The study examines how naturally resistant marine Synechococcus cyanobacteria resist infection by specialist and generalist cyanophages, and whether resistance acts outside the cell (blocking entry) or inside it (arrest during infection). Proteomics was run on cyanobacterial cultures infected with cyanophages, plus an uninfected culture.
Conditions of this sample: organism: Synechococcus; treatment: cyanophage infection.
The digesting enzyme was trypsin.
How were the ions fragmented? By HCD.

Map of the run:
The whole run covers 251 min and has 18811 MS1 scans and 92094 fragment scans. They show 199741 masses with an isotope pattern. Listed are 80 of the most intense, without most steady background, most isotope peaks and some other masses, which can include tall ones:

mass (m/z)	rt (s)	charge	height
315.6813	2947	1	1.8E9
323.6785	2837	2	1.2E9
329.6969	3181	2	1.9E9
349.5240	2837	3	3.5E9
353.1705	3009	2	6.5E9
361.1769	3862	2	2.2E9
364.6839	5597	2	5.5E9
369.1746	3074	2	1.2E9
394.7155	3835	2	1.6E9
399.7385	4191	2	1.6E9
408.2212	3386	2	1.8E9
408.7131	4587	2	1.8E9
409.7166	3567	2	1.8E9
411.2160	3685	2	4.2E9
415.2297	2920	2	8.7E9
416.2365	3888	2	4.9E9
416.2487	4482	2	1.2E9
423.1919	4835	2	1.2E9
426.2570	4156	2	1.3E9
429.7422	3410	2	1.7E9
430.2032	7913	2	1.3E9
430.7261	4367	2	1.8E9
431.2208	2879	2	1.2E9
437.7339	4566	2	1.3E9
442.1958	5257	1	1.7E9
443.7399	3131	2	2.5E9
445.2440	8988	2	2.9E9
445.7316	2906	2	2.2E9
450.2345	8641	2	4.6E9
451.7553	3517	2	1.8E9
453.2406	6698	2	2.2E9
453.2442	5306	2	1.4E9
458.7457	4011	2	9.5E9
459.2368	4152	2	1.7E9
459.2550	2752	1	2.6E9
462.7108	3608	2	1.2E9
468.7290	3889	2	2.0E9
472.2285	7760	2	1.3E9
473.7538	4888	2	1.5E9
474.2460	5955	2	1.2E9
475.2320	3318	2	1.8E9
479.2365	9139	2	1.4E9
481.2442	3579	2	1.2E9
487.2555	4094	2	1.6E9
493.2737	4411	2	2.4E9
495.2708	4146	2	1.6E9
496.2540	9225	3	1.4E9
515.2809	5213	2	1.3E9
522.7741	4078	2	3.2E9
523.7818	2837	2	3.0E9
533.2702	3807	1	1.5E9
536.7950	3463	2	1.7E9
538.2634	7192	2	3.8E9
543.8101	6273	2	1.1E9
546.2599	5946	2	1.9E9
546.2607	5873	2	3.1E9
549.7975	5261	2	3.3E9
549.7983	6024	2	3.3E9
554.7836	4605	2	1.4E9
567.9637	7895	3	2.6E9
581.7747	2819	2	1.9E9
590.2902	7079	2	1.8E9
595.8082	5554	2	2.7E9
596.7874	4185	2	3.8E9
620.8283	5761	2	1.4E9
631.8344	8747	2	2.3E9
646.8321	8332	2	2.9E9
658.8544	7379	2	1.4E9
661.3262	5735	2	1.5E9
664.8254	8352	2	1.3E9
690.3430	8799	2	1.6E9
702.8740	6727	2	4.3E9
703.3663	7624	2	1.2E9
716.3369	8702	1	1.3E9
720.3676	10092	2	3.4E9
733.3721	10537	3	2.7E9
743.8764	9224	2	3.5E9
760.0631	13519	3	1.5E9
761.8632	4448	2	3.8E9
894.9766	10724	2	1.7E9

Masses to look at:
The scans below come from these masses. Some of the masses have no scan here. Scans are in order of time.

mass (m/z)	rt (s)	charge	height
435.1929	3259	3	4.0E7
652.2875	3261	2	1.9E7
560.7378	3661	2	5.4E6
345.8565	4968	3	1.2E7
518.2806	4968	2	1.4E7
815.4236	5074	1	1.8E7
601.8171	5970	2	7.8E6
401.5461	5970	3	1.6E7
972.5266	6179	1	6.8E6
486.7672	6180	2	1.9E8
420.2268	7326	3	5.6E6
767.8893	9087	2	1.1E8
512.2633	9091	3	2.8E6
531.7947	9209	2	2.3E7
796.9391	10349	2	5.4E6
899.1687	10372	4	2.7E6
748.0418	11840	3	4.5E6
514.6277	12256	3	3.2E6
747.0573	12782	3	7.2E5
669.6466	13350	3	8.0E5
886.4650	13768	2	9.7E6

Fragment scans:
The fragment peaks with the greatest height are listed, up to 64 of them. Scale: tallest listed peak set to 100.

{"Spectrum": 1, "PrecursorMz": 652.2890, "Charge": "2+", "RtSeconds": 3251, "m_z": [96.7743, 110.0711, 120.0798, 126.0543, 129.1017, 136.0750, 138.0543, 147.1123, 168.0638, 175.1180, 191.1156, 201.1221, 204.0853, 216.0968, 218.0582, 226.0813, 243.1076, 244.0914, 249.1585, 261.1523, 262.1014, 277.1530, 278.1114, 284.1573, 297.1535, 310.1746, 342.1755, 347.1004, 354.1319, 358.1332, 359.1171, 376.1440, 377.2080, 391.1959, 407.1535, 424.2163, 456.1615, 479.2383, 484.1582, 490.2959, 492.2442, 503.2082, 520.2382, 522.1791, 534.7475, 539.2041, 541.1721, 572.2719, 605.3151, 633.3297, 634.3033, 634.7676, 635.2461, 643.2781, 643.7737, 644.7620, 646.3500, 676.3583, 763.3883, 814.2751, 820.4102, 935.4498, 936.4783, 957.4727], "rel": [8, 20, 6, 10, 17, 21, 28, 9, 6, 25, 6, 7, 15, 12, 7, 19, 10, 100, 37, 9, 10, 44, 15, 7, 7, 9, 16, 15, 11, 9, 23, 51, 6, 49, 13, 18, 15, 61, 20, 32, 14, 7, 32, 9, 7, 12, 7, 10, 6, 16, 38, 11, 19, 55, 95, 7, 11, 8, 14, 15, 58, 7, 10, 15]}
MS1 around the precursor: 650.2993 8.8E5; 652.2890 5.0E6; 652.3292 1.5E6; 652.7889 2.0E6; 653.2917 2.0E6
Peaks accounted for:
| m/z | ion |
|---|---|
| 175.1180 | y1 +R |
| 377.2080 | y3 +TT |
| 490.2959 | y4 +I |
| 676.3583 | y6 +AD |
| 763.3883 | y7 +S |
| 820.4102 | y8 +G |
| 957.4727 | y9 +H |
| 479.2383 | y9++ |
| 572.2719 | y11++ +GE |
| 218.0582 | b2 +C[Carbamidomethyl]G |
| 347.1004 | b3 +E |
| 484.1582 | b4 +H |
| 814.2751 | b8 |
| 456.1615 | a4 |
| 643.2781 | parent-H2O++ |
| 643.7737 | parent-NH3++ |
| 216.0968 | int(GSA) |
| 110.0711 | imm. H |
Best match: C[Carbamidomethyl]GEHGSADITTR (very strong)

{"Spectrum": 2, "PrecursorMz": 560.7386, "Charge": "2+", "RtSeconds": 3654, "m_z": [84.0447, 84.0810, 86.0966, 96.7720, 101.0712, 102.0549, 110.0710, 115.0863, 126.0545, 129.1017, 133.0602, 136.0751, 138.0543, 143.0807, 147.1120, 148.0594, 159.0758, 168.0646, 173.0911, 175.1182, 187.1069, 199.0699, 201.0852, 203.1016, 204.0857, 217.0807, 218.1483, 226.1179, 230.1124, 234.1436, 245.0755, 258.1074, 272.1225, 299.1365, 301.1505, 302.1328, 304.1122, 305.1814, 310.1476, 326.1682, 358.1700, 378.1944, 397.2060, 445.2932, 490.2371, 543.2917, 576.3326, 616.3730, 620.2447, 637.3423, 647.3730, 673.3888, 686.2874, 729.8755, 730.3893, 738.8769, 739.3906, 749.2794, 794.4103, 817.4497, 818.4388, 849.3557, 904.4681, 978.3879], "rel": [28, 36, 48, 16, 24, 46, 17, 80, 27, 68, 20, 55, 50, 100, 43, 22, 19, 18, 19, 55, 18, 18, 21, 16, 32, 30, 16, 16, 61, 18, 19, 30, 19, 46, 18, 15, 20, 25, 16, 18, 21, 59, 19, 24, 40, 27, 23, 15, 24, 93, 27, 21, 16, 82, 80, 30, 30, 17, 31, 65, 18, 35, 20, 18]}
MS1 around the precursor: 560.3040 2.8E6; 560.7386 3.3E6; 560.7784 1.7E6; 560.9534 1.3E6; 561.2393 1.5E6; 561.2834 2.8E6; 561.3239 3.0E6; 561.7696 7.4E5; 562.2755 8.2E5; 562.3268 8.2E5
Peaks accounted for:
| m/z | ion |
|---|---|
| 133.0602 | y1 +N |
| 230.1124 | y2 +P |
| 301.1505 | y3 +A |
| 686.2874 | y6 +M[Oxidation]TH |
| 849.3557 | y7 +Y |
| 978.3879 | y8 +E |
| 143.0807 | b2 +AA |
| 272.1225 | b3 +E |
| 115.0863 | a2 |
| 310.1476 | int(THA) |
| 84.0447 | imm. E-H2O |
| 102.0549 | imm. E |
| 110.0710 | imm. H |
| 136.0751 | imm. Y |
Best match: AAEYM[Oxidation]THAPN (very strong)

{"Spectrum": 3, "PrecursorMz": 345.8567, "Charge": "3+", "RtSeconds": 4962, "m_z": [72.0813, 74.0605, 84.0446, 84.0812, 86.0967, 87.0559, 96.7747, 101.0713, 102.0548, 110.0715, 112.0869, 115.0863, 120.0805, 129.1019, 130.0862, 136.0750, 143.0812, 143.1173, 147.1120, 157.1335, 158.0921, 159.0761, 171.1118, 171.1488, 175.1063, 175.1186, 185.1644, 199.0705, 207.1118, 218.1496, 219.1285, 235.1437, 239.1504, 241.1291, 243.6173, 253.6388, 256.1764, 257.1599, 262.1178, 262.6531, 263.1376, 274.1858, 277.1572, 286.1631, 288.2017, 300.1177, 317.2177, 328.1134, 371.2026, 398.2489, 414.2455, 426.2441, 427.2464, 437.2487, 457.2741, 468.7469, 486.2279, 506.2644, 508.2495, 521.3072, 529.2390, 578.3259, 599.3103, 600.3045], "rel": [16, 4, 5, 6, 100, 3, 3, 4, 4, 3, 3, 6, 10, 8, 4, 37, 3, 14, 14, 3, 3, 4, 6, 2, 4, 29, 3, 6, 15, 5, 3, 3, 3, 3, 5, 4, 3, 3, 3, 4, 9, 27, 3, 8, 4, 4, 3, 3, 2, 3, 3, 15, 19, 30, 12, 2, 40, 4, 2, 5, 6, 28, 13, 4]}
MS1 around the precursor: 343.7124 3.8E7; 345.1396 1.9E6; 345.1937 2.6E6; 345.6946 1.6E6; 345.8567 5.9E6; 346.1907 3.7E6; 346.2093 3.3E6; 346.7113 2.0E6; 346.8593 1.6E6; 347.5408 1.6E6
Peaks accounted for:
| m/z | ion |
|---|---|
| 175.1186 | y1 +R |
| 274.1858 | y2 +V |
| 437.2487 | y3 +Y |
| 219.1285 | y3++ |
| 468.7469 | y7++ |
| 256.1764 | b2 +VR |
| 371.2026 | b3 +D |
| 486.2279 | b4 +D |
| 243.6173 | b4++ |
| 599.3103 | b5 +L |
| 158.0921 | y1-NH3 |
| 257.1599 | y2-NH3 |
| 239.1504 | b2-NH3 |
| 120.0805 | b2-NH3++ |
| 235.1437 | int(YV-CO) |
| 263.1376 | int(YV) |
| 72.0813 | imm. V |
| 86.0967 | imm. L/I |
| 112.0869 | imm. R-NH3 |
| 136.0750 | imm. Y |
Best match: VRDDLYVR (very strong)

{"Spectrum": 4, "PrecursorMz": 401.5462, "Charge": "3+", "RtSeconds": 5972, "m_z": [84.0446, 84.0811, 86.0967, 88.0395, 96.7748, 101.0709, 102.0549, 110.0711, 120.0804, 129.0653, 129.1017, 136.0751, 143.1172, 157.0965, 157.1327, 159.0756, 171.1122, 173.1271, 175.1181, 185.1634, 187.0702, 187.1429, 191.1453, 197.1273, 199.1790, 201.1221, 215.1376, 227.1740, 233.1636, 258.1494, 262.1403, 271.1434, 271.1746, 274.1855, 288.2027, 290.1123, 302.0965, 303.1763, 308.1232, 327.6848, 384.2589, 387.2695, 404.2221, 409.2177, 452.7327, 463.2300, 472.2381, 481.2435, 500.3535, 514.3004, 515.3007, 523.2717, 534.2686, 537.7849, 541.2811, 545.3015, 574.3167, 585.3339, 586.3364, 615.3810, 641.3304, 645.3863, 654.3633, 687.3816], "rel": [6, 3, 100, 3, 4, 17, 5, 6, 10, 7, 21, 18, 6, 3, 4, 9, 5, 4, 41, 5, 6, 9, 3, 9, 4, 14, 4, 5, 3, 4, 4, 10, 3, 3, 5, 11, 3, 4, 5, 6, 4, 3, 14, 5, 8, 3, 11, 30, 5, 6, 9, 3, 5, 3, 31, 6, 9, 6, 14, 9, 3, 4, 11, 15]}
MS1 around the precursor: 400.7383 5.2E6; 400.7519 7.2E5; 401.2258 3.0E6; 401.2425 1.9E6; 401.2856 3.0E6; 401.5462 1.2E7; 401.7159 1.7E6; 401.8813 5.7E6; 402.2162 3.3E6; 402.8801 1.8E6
Peaks accounted for:
| m/z | ion |
|---|---|
| 175.1181 | y1 +R |
| 303.1763 | y3 +GA |
| 404.2221 | y4 +T |
| 541.2811 | y5 +H |
| 271.1434 | y5++ |
| 654.3633 | y6 +I |
| 327.6848 | y6++ |
| 409.2177 | y7++ +Y |
| 452.7327 | y8++ +S |
| 481.2435 | y9++ +G |
| 537.7849 | y10++ +I |
| 129.0653 | b2 +GA |
| 523.2717 | y5-H2O |
| 262.1403 | y5-H2O++ |
| 472.2381 | y9-H2O++ |
| 101.0709 | a2 |
| 143.1172 | int(IG-CO) |
| 159.0756 | int(TG) |
| 171.1122 | int(IG) |
| 290.1123 | int(GSY-H2O) |
| 308.1232 | int(GSY) |
| 86.0967 | imm. L/I |
| 110.0711 | imm. H |
| 136.0751 | imm. Y |
Best match: GAIGSYIHTGAR (very strong)

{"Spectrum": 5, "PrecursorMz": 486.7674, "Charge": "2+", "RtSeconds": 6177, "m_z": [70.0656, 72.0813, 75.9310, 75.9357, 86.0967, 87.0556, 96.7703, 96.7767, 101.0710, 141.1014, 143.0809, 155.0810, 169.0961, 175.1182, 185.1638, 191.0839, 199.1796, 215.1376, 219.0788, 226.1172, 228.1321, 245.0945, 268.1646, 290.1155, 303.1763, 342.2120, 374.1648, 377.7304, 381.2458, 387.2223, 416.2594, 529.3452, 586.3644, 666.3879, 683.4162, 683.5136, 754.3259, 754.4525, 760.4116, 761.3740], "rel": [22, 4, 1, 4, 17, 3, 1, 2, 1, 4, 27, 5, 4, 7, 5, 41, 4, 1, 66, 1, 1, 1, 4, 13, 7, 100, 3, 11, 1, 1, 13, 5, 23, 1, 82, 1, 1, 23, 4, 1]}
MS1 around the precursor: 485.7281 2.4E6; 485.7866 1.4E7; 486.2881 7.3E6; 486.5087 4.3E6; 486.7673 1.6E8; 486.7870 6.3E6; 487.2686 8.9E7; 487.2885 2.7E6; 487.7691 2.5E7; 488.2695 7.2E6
Peaks accounted for:
| m/z | ion |
|---|---|
| 175.1182 | y1 +R |
| 303.1763 | y2 +Q |
| 416.2594 | y3 +I |
| 529.3452 | y4 +I |
| 586.3644 | y5 +G |
| 683.4162 | y6 +P |
| 342.2120 | y6++ |
| 754.4525 | y7 +A |
| 377.7304 | y7++ |
| 219.0788 | b2 +SM |
| 290.1155 | b3 +A |
| 666.3879 | y6-NH3 |
| 191.0839 | a2 |
| 141.1014 | int(AP-CO) |
| 155.0810 | int(PG) |
| 169.0961 | int(AP) |
| 226.1172 | int(APG) |
| 268.1646 | int(PGI) |
| 381.2458 | int(PGII) |
| 70.0656 | imm. P |
| 86.0967 | imm. L/I |
| 101.0710 | imm. Q |
Best match: SMAPGIIQR (very strong)

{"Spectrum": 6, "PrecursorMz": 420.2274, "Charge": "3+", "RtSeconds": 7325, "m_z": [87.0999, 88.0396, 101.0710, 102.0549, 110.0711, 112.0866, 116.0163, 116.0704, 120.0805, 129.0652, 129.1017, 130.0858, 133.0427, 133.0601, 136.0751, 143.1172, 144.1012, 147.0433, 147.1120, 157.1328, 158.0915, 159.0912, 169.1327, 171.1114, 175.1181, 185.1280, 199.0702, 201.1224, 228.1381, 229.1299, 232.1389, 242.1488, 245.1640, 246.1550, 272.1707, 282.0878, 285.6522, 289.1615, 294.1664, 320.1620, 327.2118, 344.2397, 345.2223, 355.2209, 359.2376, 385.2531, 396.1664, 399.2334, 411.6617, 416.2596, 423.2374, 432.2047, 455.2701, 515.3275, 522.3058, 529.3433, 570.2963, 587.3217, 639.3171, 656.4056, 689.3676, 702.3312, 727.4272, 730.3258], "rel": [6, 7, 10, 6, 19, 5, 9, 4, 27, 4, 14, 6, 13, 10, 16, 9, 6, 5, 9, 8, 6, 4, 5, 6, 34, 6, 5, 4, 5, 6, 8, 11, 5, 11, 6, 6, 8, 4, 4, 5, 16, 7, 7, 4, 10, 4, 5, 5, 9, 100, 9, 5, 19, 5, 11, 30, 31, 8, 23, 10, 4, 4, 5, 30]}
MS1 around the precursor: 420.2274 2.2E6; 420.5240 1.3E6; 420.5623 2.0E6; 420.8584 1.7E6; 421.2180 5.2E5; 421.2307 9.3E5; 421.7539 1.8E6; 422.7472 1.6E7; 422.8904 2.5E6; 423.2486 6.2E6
Peaks accounted for:
| m/z | ion |
|---|---|
| 175.1181 | y1 +R |
| 246.1550 | y2 +A |
| 359.2376 | y3 +I |
| 416.2596 | y4 +G |
| 529.3433 | y5 +L |
| 689.3676 | y6 +C[Carbamidomethyl] |
| 327.2118 | b3 +RGL |
| 455.2701 | b4 +Q |
| 228.1381 | b4++ |
| 570.2963 | b5 +D |
| 285.6522 | b5++ |
| 730.3258 | b6 +C[Carbamidomethyl] |
| 158.0915 | y1-NH3 |
| 229.1299 | y2-NH3 |
| 399.2334 | y4-NH3 |
| 702.3312 | a6 |
| 143.1172 | int(GL-CO) |
| 157.1328 | int(IA-CO) |
| 171.1114 | int(GL) |
| 185.1280 | int(IA) |
| 242.1488 | int(LQ) |
| 88.0396 | imm. D |
| 101.0710 | imm. Q |
| 112.0866 | imm. R-NH3 |
| 133.0427 | imm. C(cam) |
Best match: RGLQDC[Carbamidomethyl]LGIAR (very strong)

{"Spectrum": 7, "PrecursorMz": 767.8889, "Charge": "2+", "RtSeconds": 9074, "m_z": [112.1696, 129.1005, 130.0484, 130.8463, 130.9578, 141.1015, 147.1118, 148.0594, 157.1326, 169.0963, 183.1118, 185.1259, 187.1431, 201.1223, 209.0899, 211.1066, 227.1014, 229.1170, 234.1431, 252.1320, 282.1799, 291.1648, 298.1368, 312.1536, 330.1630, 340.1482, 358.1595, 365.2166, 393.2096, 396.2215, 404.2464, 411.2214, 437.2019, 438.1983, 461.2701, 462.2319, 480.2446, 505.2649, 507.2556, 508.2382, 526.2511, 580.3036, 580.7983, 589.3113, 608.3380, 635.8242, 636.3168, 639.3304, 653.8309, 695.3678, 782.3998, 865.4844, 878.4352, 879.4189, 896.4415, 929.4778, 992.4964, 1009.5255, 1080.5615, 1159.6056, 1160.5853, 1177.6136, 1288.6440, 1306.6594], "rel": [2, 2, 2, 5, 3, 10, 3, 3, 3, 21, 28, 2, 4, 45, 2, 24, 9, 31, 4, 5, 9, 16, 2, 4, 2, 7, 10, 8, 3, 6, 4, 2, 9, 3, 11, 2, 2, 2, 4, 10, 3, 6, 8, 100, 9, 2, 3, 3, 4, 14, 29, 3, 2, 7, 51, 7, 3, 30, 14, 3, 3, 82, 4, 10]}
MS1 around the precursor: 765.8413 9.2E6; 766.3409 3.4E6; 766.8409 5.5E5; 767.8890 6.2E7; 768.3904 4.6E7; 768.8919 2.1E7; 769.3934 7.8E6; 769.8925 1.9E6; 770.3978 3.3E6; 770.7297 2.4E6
Peaks accounted for:
| m/z | ion |
|---|---|
| 147.1118 | y1 +K |
| 234.1431 | y2 +S |
| 291.1648 | y3 +G |
| 404.2464 | y4 +L |
| 461.2701 | y5 +G |
| 608.3380 | y6 +F |
| 695.3678 | y7 +S |
| 782.3998 | y8 +S |
| 896.4415 | y9 +N |
| 1009.5255 | y10 +L |
| 505.2649 | y10++ |
| 1080.5615 | y11 +A |
| 1177.6136 | y12 +P |
| 589.3113 | y12++ |
| 1306.6594 | y13 +E |
| 653.8309 | y13++ |
| 229.1170 | b2 +EV |
| 358.1595 | b3 +E |
| 526.2511 | b5 +PA |
| 639.3304 | b6 +L |
| 129.1005 | y1-H2O |
| 878.4352 | y9-H2O |
| 879.4189 | y9-NH3 |
| 992.4964 | y10-NH3 |
| 1159.6056 | y12-H2O |
| 1160.5853 | y12-NH3 |
| 580.3036 | y12-H2O++ |
| 580.7983 | y12-NH3++ |
| 1288.6440 | y13-H2O |
| 211.1066 | b2-H2O |
| 340.1482 | b3-H2O |
| 437.2019 | b4-H2O |
| 508.2382 | b5-H2O |
| 201.1223 | a2 |
| 330.1630 | a3 |
| 141.1015 | int(PA-CO) |
| 157.1326 | int(AL-CO) |
| 169.0963 | int(PA) |
| 185.1259 | int(AL) |
| 209.0899 | int(EP-H2O) |
| 227.1014 | int(EP) |
| 282.1799 | int(PAL) |
| 298.1368 | int(EPA) |
| 396.2215 | int(PALN) |
| 411.2214 | int(EPAL) |
Best match: EVEPALNSSFGLGSK (very strong)

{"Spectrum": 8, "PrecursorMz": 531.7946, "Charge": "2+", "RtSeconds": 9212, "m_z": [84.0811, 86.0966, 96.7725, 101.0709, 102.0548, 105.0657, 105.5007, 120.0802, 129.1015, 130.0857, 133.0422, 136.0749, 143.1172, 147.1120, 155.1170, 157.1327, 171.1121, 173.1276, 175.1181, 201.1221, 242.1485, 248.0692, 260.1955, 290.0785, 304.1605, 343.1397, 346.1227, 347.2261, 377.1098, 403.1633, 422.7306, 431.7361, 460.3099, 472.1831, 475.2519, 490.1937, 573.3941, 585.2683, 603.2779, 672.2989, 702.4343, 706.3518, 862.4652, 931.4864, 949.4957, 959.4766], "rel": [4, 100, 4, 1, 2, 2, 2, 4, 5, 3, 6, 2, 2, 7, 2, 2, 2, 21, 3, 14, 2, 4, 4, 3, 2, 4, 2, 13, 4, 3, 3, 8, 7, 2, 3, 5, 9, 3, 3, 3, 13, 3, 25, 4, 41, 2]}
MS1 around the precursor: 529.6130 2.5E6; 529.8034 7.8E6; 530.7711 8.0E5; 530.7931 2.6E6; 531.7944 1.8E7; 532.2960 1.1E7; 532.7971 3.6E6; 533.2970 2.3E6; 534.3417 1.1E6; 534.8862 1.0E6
Peaks accounted for:
| m/z | ion |
|---|---|
| 147.1120 | y1 +K |
| 260.1955 | y2 +L |
| 347.2261 | y3 +S |
| 460.3099 | y4 +L |
| 573.3941 | y5 +L |
| 702.4343 | y6 +E |
| 862.4652 | y7 +C[Carbamidomethyl] |
| 431.7361 | y7++ |
| 949.4957 | y8 +S |
| 475.2519 | y8++ |
| 201.1221 | b2 +IS |
| 490.1937 | b4 +C[Carbamidomethyl]E |
| 603.2779 | b5 +L |
| 129.1015 | y1-H2O |
| 130.0857 | y1-NH3 |
| 422.7306 | y7-H2O++ |
| 931.4864 | y8-H2O |
| 343.1397 | b3-H2O |
| 472.1831 | b4-H2O |
| 585.2683 | b5-H2O |
| 173.1276 | a2 |
| 248.0692 | int(SC[Carbamidomethyl]) |
| 290.0785 | int(C[Carbamidomethyl]E) |
| 377.1098 | int(SC[Carbamidomethyl]E) |
| 403.1633 | int(C[Carbamidomethyl]EL) |
| 84.0811 | imm. K-NH3 |
| 86.0966 | imm. L/I |
| 102.0548 | imm. E |
| 133.0422 | imm. C(cam) |
Best match: ISC[Carbamidomethyl]ELLSLK (very strong)

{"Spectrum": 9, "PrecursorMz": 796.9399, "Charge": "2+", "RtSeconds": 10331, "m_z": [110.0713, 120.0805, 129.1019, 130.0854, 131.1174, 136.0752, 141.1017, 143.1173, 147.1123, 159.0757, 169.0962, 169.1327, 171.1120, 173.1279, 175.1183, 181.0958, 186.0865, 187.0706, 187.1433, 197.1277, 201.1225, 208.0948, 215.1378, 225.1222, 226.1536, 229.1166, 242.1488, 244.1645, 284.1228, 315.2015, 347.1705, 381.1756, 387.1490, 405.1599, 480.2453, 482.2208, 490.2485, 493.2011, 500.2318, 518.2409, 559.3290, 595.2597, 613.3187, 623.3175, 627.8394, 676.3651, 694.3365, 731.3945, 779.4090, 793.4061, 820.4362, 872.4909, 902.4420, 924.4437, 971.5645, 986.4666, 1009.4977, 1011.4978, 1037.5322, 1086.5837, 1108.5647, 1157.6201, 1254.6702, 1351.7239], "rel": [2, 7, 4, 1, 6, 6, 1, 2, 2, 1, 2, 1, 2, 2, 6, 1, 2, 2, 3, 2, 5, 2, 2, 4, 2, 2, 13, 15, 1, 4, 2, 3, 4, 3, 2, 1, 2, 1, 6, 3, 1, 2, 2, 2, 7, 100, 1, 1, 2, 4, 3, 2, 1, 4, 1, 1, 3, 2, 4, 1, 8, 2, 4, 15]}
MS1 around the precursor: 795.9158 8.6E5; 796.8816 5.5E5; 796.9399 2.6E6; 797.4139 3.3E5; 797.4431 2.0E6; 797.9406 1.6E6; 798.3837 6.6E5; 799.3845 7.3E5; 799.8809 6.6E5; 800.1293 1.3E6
Peaks accounted for:
| m/z | ion |
|---|---|
| 147.1123 | y1 +K |
| 244.1645 | y2 +P |
| 315.2015 | y3 +A |
| 559.3290 | y5 +MI |
| 872.4909 | y8 +DVV |
| 971.5645 | y9 +V |
| 1086.5837 | y10 +D |
| 1157.6201 | y11 +A |
| 1254.6702 | y12 +P |
| 627.8394 | y12++ |
| 1351.7239 | y13 +P |
| 676.3651 | y13++ |
| 242.1488 | b2 +IQ |
| 129.1019 | y1-H2O |
| 130.0854 | y1-NH3 |
| 226.1536 | y2-H2O |
| 731.3945 | y14-H2O++ |
| 225.1222 | b2-NH3 |
| 141.1017 | int(PA-CO) |
| 159.0757 | int(AD-CO) |
| 169.0962 | int(PA) |
| 187.0706 | int(AD) |
| 284.1228 | int(PAD) |
| 381.1756 | int(PPAD) |
| 480.2453 | int(PPADV) |
Best match: IQPPADVDVVMIAPK (very strong)

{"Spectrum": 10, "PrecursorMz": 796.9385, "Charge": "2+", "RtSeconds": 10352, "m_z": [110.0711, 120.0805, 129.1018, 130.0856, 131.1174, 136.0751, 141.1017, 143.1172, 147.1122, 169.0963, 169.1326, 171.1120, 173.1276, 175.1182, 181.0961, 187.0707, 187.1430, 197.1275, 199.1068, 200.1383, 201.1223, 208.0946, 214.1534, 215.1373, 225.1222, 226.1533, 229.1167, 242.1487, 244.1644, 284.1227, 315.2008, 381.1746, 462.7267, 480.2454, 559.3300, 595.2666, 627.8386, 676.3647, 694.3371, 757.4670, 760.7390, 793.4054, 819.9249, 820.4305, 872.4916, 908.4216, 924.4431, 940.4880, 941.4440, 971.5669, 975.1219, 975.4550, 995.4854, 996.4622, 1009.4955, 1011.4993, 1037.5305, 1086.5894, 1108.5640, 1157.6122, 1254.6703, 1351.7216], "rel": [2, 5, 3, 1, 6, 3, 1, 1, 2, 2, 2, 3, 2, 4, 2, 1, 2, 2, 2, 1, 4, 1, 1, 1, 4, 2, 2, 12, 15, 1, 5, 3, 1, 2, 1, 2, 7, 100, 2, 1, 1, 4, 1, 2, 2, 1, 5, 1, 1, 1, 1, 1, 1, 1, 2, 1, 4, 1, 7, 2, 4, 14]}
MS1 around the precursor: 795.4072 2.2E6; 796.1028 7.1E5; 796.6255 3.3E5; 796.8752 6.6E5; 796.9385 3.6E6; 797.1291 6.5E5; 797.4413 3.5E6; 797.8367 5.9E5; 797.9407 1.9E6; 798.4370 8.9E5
The same precursor as scan 9 and at about the same time. The peaks in common include that scan's y5, y8, y10, y11, y12, y12++, y13 and y13++.
Peaks accounted for:
| m/z | ion |
|---|---|
| 147.1122 | y1 +K |
| 244.1644 | y2 +P |
| 315.2008 | y3 +A |
| 559.3300 | y5 +MI |
| 757.4670 | y7 +VV |
| 872.4916 | y8 +D |
| 1086.5894 | y10 +DV |
| 1157.6122 | y11 +A |
| 1254.6703 | y12 +P |
| 627.8386 | y12++ |
| 1351.7216 | y13 +P |
| 676.3647 | y13++ |
| 242.1487 | b2 +IQ |
| 129.1018 | y1-H2O |
| 130.0856 | y1-NH3 |
| 226.1533 | y2-H2O |
| 225.1222 | b2-NH3 |
| 214.1534 | a2 |
| 141.1017 | int(PA-CO) |
| 169.0963 | int(PA) |
| 187.0707 | int(AD) |
| 284.1227 | int(PAD) |
| 381.1746 | int(PPAD) |
| 480.2454 | int(PPADV) |
| 595.2666 | int(PPADVD) |
Best match: IQPPADVDVVMIAPK (very strong)

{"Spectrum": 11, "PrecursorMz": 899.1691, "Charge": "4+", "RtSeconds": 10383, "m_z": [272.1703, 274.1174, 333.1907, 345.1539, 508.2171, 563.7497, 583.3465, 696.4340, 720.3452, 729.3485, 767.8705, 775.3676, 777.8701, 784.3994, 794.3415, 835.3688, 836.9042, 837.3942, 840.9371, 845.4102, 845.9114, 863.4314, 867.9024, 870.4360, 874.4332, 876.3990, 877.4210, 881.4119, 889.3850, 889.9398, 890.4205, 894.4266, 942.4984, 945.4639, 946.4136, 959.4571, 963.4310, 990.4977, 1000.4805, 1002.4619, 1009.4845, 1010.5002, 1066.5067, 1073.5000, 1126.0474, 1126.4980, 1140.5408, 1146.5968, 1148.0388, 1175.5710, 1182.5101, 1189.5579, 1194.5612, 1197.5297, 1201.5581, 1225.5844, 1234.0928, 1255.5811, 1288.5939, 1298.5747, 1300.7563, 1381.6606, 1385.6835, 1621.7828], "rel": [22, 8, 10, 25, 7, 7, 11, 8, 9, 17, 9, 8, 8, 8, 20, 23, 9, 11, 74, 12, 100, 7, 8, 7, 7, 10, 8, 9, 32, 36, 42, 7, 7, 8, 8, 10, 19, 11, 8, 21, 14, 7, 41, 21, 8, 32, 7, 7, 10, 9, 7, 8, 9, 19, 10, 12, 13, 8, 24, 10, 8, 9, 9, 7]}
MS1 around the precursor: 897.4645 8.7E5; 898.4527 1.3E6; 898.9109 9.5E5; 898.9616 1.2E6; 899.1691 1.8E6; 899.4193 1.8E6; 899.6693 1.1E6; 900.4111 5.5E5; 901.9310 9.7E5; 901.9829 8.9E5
Peaks accounted for:
| m/z | ion |
|---|---|
| 333.1907 | y2 +WK |
| 720.3452 | y5 +C[Carbamidomethyl]NL |
| 835.3688 | y6 +D |
| 963.4310 | y7 +Q |
| 1126.4980 | y8 +Y |
| 563.7497 | y8++ |
| 1197.5297 | y9 +A |
| 1298.5747 | y10 +T |
| 990.4977 | b11 |
| 1009.4845 | b20++ |
| 1066.5067 | b21++ +N |
| 1148.0388 | b22++ +Y |
| 1234.0928 | b24++ +TA |
| 946.4136 | y7-NH3 |
| 1000.4805 | b20-H2O++ |
| 1189.5579 | b23-H2O++ |
Best match: VAGATPHDLGAPNERPFDATNYTAYQDC[Carbamidomethyl]NLWK at M+1 (strong)

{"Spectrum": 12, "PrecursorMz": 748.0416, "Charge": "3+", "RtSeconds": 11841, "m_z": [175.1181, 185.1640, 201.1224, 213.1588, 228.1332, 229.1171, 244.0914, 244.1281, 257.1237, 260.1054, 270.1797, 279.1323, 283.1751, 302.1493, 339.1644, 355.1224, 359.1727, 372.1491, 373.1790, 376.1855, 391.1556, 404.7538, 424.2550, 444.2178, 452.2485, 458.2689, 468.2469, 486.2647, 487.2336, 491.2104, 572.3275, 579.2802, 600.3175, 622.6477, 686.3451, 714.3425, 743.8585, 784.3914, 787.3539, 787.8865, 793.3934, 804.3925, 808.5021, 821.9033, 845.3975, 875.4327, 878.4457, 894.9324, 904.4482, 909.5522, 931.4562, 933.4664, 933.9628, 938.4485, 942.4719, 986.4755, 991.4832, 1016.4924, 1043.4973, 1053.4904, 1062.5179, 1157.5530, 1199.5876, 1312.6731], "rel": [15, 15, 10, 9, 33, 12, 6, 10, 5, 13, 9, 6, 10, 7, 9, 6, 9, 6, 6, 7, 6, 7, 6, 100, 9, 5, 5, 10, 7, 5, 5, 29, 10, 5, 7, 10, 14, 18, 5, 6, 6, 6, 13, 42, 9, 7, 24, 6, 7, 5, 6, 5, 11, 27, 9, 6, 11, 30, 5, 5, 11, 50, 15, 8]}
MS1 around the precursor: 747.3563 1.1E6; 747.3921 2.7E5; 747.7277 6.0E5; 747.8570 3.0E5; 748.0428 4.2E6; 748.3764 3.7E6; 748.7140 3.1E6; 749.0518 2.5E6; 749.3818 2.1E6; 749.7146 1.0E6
Peaks accounted for:
| m/z | ion |
|---|---|
| 175.1181 | y1 +R |
| 444.2178 | y4 +PGD |
| 784.3914 | y7 +PKD |
| 931.4562 | y8 +F |
| 1157.5530 | y10 +PE |
| 579.2802 | y10++ |
| 686.3451 | y12++ +TL |
| 743.8585 | y13++ +D |
| 793.3934 | y14++ +V |
| 821.9033 | y15++ +G |
| 878.4457 | y16++ +L |
| 942.4719 | y17++ +Q |
| 228.1332 | b3 +AGV |
| 359.1727 | b4 +M |
| 487.2336 | b5 +Q |
| 600.3175 | b6 +L |
| 933.4664 | y17-H2O++ |
| 933.9628 | y17-NH3++ |
| 244.1281 | int(KD) |
| 260.1054 | int(MQ) |
| 270.1797 | int(LGV) |
| 714.3425 | int(PEFPKD) |
Best match: AGVMQLGVDTLPEFPKDPGDR (very strong)

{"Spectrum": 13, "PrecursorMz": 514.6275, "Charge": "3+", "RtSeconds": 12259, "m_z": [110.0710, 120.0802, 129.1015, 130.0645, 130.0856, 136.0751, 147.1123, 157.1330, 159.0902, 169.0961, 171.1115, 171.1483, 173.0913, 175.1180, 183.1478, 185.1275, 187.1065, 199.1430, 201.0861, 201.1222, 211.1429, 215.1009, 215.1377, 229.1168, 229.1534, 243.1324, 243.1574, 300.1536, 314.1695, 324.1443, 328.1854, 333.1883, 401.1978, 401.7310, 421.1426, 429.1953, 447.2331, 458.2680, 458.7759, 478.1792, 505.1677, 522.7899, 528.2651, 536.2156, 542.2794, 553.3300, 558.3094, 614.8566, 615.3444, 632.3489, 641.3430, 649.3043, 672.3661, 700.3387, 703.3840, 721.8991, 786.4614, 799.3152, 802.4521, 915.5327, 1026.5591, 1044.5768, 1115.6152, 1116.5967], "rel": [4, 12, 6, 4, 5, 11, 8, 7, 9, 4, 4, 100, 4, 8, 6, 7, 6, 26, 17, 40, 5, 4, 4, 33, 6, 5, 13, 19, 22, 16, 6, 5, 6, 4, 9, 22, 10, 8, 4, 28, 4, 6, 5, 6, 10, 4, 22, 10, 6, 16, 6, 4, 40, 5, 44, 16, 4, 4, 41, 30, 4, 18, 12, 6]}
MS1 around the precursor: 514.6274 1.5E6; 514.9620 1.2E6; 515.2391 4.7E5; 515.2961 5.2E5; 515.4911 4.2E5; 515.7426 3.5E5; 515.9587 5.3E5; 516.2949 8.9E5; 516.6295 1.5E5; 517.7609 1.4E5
Peaks accounted for:
| m/z | ion |
|---|---|
| 147.1123 | y1 +K |
| 333.1883 | y2 +W |
| 447.2331 | y3 +N |
| 632.3489 | y4 +K[Carbamidomethyl] |
| 703.3840 | y5 +A |
| 802.4521 | y6 +V |
| 401.7310 | y6++ |
| 915.5327 | y7 +I |
| 458.2680 | y7++ |
| 1044.5768 | y8 +E |
| 522.7899 | y8++ |
| 1115.6152 | y9 +A |
| 558.3094 | y9++ |
| 614.8566 | y10++ +L |
| 672.3661 | y11++ +D |
| 721.8991 | y12++ +V |
| 199.1430 | b2 +VV |
| 314.1695 | b3 +D |
| 129.1015 | y1-H2O |
| 130.0856 | y1-NH3 |
| 1026.5591 | y8-H2O |
| 171.1483 | a2 |
| 157.1330 | int(LA-CO) |
| 171.1115 | int(VA) |
| 173.0913 | int(AE-CO) |
| 185.1275 | int(LA) |
| 187.1065 | int(VD-CO) |
| 201.0861 | int(AE) |
| 201.1222 | int(DL-CO) |
| 215.1009 | int(VD) |
| 215.1377 | int(EI-CO) |
| 229.1168 | int(DL) |
| 243.1324 | int(EI) |
| 300.1536 | int(DLA) |
| 328.1854 | int(VDL) |
| 429.1953 | int(DLAE) |
| 159.0902 | imm. W |
Best match: VVDLAEIVAK[Carbamidomethyl]NWK (strong)

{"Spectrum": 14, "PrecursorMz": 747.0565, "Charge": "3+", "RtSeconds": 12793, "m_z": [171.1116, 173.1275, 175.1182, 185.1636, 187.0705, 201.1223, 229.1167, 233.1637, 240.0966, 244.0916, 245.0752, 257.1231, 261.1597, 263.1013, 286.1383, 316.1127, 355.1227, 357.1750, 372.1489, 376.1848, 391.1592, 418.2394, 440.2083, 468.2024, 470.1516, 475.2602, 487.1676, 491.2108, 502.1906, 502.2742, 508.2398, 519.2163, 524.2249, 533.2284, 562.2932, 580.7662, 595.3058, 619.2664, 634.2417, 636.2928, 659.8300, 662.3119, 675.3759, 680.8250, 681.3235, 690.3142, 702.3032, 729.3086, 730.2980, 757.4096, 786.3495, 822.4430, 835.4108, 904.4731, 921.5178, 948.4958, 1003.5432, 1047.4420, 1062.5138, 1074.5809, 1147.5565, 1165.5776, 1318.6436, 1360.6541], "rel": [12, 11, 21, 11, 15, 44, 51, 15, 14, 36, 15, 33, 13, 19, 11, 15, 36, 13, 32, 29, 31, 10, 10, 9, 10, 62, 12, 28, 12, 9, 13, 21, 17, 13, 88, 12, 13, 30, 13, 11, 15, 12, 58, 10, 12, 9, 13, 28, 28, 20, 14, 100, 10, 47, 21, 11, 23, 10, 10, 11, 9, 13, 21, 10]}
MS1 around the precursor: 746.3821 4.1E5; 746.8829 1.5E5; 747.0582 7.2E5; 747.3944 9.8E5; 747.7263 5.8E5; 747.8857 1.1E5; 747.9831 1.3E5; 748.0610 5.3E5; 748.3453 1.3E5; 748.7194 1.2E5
Peaks accounted for:
| m/z | ion |
|---|---|
| 175.1182 | y1 +R |
| 418.2394 | y4 +TAA |
| 475.2602 | y5 +G |
| 562.2932 | y6 +S |
| 675.3759 | y7 +L |
| 822.4430 | y8 +F |
| 921.5178 | y9 +V |
| 1165.5776 | y11 +DE |
| 171.1116 | b2 +AV |
| 286.1383 | b3 +D |
| 757.4096 | b7 |
| 316.1127 | int(ADE) |
| 376.1848 | int(EVF) |
| 491.2108 | int(DEVF) |
Best match: AVDKTELMIADEVFLSGTAAR at M+2 (very strong)

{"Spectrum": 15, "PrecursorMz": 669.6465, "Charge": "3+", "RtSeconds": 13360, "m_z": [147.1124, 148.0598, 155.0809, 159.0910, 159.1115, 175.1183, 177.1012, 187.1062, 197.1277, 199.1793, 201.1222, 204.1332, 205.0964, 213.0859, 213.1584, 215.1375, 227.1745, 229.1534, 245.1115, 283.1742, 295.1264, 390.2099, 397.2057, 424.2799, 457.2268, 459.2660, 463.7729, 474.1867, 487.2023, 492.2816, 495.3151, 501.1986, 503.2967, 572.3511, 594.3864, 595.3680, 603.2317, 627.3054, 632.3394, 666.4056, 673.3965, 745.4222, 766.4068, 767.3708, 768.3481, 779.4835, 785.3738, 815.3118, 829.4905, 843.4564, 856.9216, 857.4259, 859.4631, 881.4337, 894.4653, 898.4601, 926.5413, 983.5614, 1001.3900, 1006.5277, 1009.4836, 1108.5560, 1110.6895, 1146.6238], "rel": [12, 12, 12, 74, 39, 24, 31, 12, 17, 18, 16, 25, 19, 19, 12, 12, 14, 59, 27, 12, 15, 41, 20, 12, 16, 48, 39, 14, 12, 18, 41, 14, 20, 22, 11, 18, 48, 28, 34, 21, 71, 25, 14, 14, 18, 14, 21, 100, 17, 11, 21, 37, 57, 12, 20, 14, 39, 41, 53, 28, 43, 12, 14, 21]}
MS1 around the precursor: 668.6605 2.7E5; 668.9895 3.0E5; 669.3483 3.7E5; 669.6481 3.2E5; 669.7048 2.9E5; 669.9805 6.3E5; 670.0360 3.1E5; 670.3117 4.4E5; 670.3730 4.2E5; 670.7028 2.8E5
Peaks accounted for:
| m/z | ion |
|---|---|
| 147.1124 | y1 +K |
| 204.1332 | y2 +G |
| 390.2099 | y3 +W |
| 503.2967 | y4 +I |
| 632.3394 | y5 +E |
| 745.4222 | y6 +L |
| 859.4631 | y7 +N |
| 1006.5277 | y8 +F |
| 767.3708 | y12++ |
| 474.1867 | b4 |
| 603.2317 | b5 +E |
| 815.3118 | b7 +PD |
| 1001.3900 | b8 +W |
| 501.1986 | b8++ |
| 187.1062 | y2-NH3 |
| 159.0910 | imm. W |
Best match: SRDDEPDWFNLEIWGK (very strong)

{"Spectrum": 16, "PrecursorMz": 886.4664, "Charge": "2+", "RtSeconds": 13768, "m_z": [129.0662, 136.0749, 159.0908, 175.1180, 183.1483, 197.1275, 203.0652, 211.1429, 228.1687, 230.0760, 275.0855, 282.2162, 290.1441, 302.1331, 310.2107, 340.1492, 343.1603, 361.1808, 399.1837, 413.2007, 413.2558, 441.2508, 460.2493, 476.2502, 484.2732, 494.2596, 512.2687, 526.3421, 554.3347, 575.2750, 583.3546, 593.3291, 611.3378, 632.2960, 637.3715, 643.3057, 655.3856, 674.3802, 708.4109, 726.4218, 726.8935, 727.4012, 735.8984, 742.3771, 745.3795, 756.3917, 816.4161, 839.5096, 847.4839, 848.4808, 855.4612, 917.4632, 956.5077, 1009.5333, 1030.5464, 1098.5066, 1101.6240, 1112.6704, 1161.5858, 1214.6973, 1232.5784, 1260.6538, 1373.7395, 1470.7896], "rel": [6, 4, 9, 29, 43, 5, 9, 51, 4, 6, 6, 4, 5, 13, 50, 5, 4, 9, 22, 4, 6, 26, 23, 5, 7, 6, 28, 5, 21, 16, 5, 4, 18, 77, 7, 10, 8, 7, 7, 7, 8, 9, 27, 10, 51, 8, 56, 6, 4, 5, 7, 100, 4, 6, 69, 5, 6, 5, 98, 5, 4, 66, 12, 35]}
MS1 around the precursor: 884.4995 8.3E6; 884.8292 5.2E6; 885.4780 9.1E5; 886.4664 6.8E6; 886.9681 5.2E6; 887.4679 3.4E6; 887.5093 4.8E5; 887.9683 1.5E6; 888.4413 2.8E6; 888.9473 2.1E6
Peaks accounted for:
| m/z | ion |
|---|---|
| 175.1180 | y1 +R |
| 290.1441 | y2 +D |
| 361.1808 | y3 +A |
| 460.2493 | y4 +V |
| 575.2750 | y5 +D |
| 632.2960 | y6 +G |
| 745.3795 | y7 +L |
| 816.4161 | y8 +A |
| 917.4632 | y9 +T |
| 1030.5464 | y10 +L |
| 1161.5858 | y11 +M |
| 1260.6538 | y12 +V |
| 1373.7395 | y13 +I |
| 1470.7896 | y14 +P |
| 735.8984 | y14++ |
| 203.0652 | b2 +SD |
| 302.1331 | b3 +V |
| 399.1837 | b4 +P |
| 512.2687 | b5 +I |
| 611.3378 | b6 +V |
| 742.3771 | b7 +M |
| 855.4612 | b8 +L |
| 956.5077 | b9 +T |
| 726.8935 | y14-H2O++ |
| 494.2596 | b5-H2O |
| 593.3291 | b6-H2O |
| 1009.5333 | b10-H2O |
| 484.2732 | a5 |
| 183.1483 | int(PI-CO) |
| 197.1275 | int(VP) |
| 211.1429 | int(PI) |
| 310.2107 | int(VPI) |
| 343.1603 | int(GDVA) |
| 441.2508 | int(PIVM) |
| 554.3347 | int(PIVML) |
| 655.3856 | int(PIVMLT) |
| 727.4012 | y14-H2O++ iso1 |
Best match: SDVPIVMLTALGDVADR (very strong)

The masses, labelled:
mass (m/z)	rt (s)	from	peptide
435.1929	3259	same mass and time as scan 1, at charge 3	C[Carbamidomethyl]GEHGSADITTR
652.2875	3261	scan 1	C[Carbamidomethyl]GEHGSADITTR
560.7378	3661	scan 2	AAEYM[Oxidation]THAPN
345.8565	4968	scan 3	VRDDLYVR
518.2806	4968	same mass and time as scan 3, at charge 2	VRDDLYVR
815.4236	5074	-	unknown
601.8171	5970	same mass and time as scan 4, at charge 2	GAIGSYIHTGAR
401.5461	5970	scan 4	GAIGSYIHTGAR
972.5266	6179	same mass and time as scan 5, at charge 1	SMAPGIIQR
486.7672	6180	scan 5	SMAPGIIQR
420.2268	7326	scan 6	RGLQDC[Carbamidomethyl]LGIAR
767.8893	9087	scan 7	EVEPALNSSFGLGSK
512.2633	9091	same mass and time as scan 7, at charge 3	EVEPALNSSFGLGSK
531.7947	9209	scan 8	ISC[Carbamidomethyl]ELLSLK
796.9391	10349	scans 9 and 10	IQPPADVDVVMIAPK
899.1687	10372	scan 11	VAGATPHDLGAPNERPFDATNYTAYQDC[Carbamidomethyl]NLWK at M+1
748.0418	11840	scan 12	AGVMQLGVDTLPEFPKDPGDR
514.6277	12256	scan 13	VVDLAEIVAK[Carbamidomethyl]NWK
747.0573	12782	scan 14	AVDKTELMIADEVFLSGTAAR at M+2
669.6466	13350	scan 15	SRDDEPDWFNLEIWGK
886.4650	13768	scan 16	SDVPIVMLTALGDVADR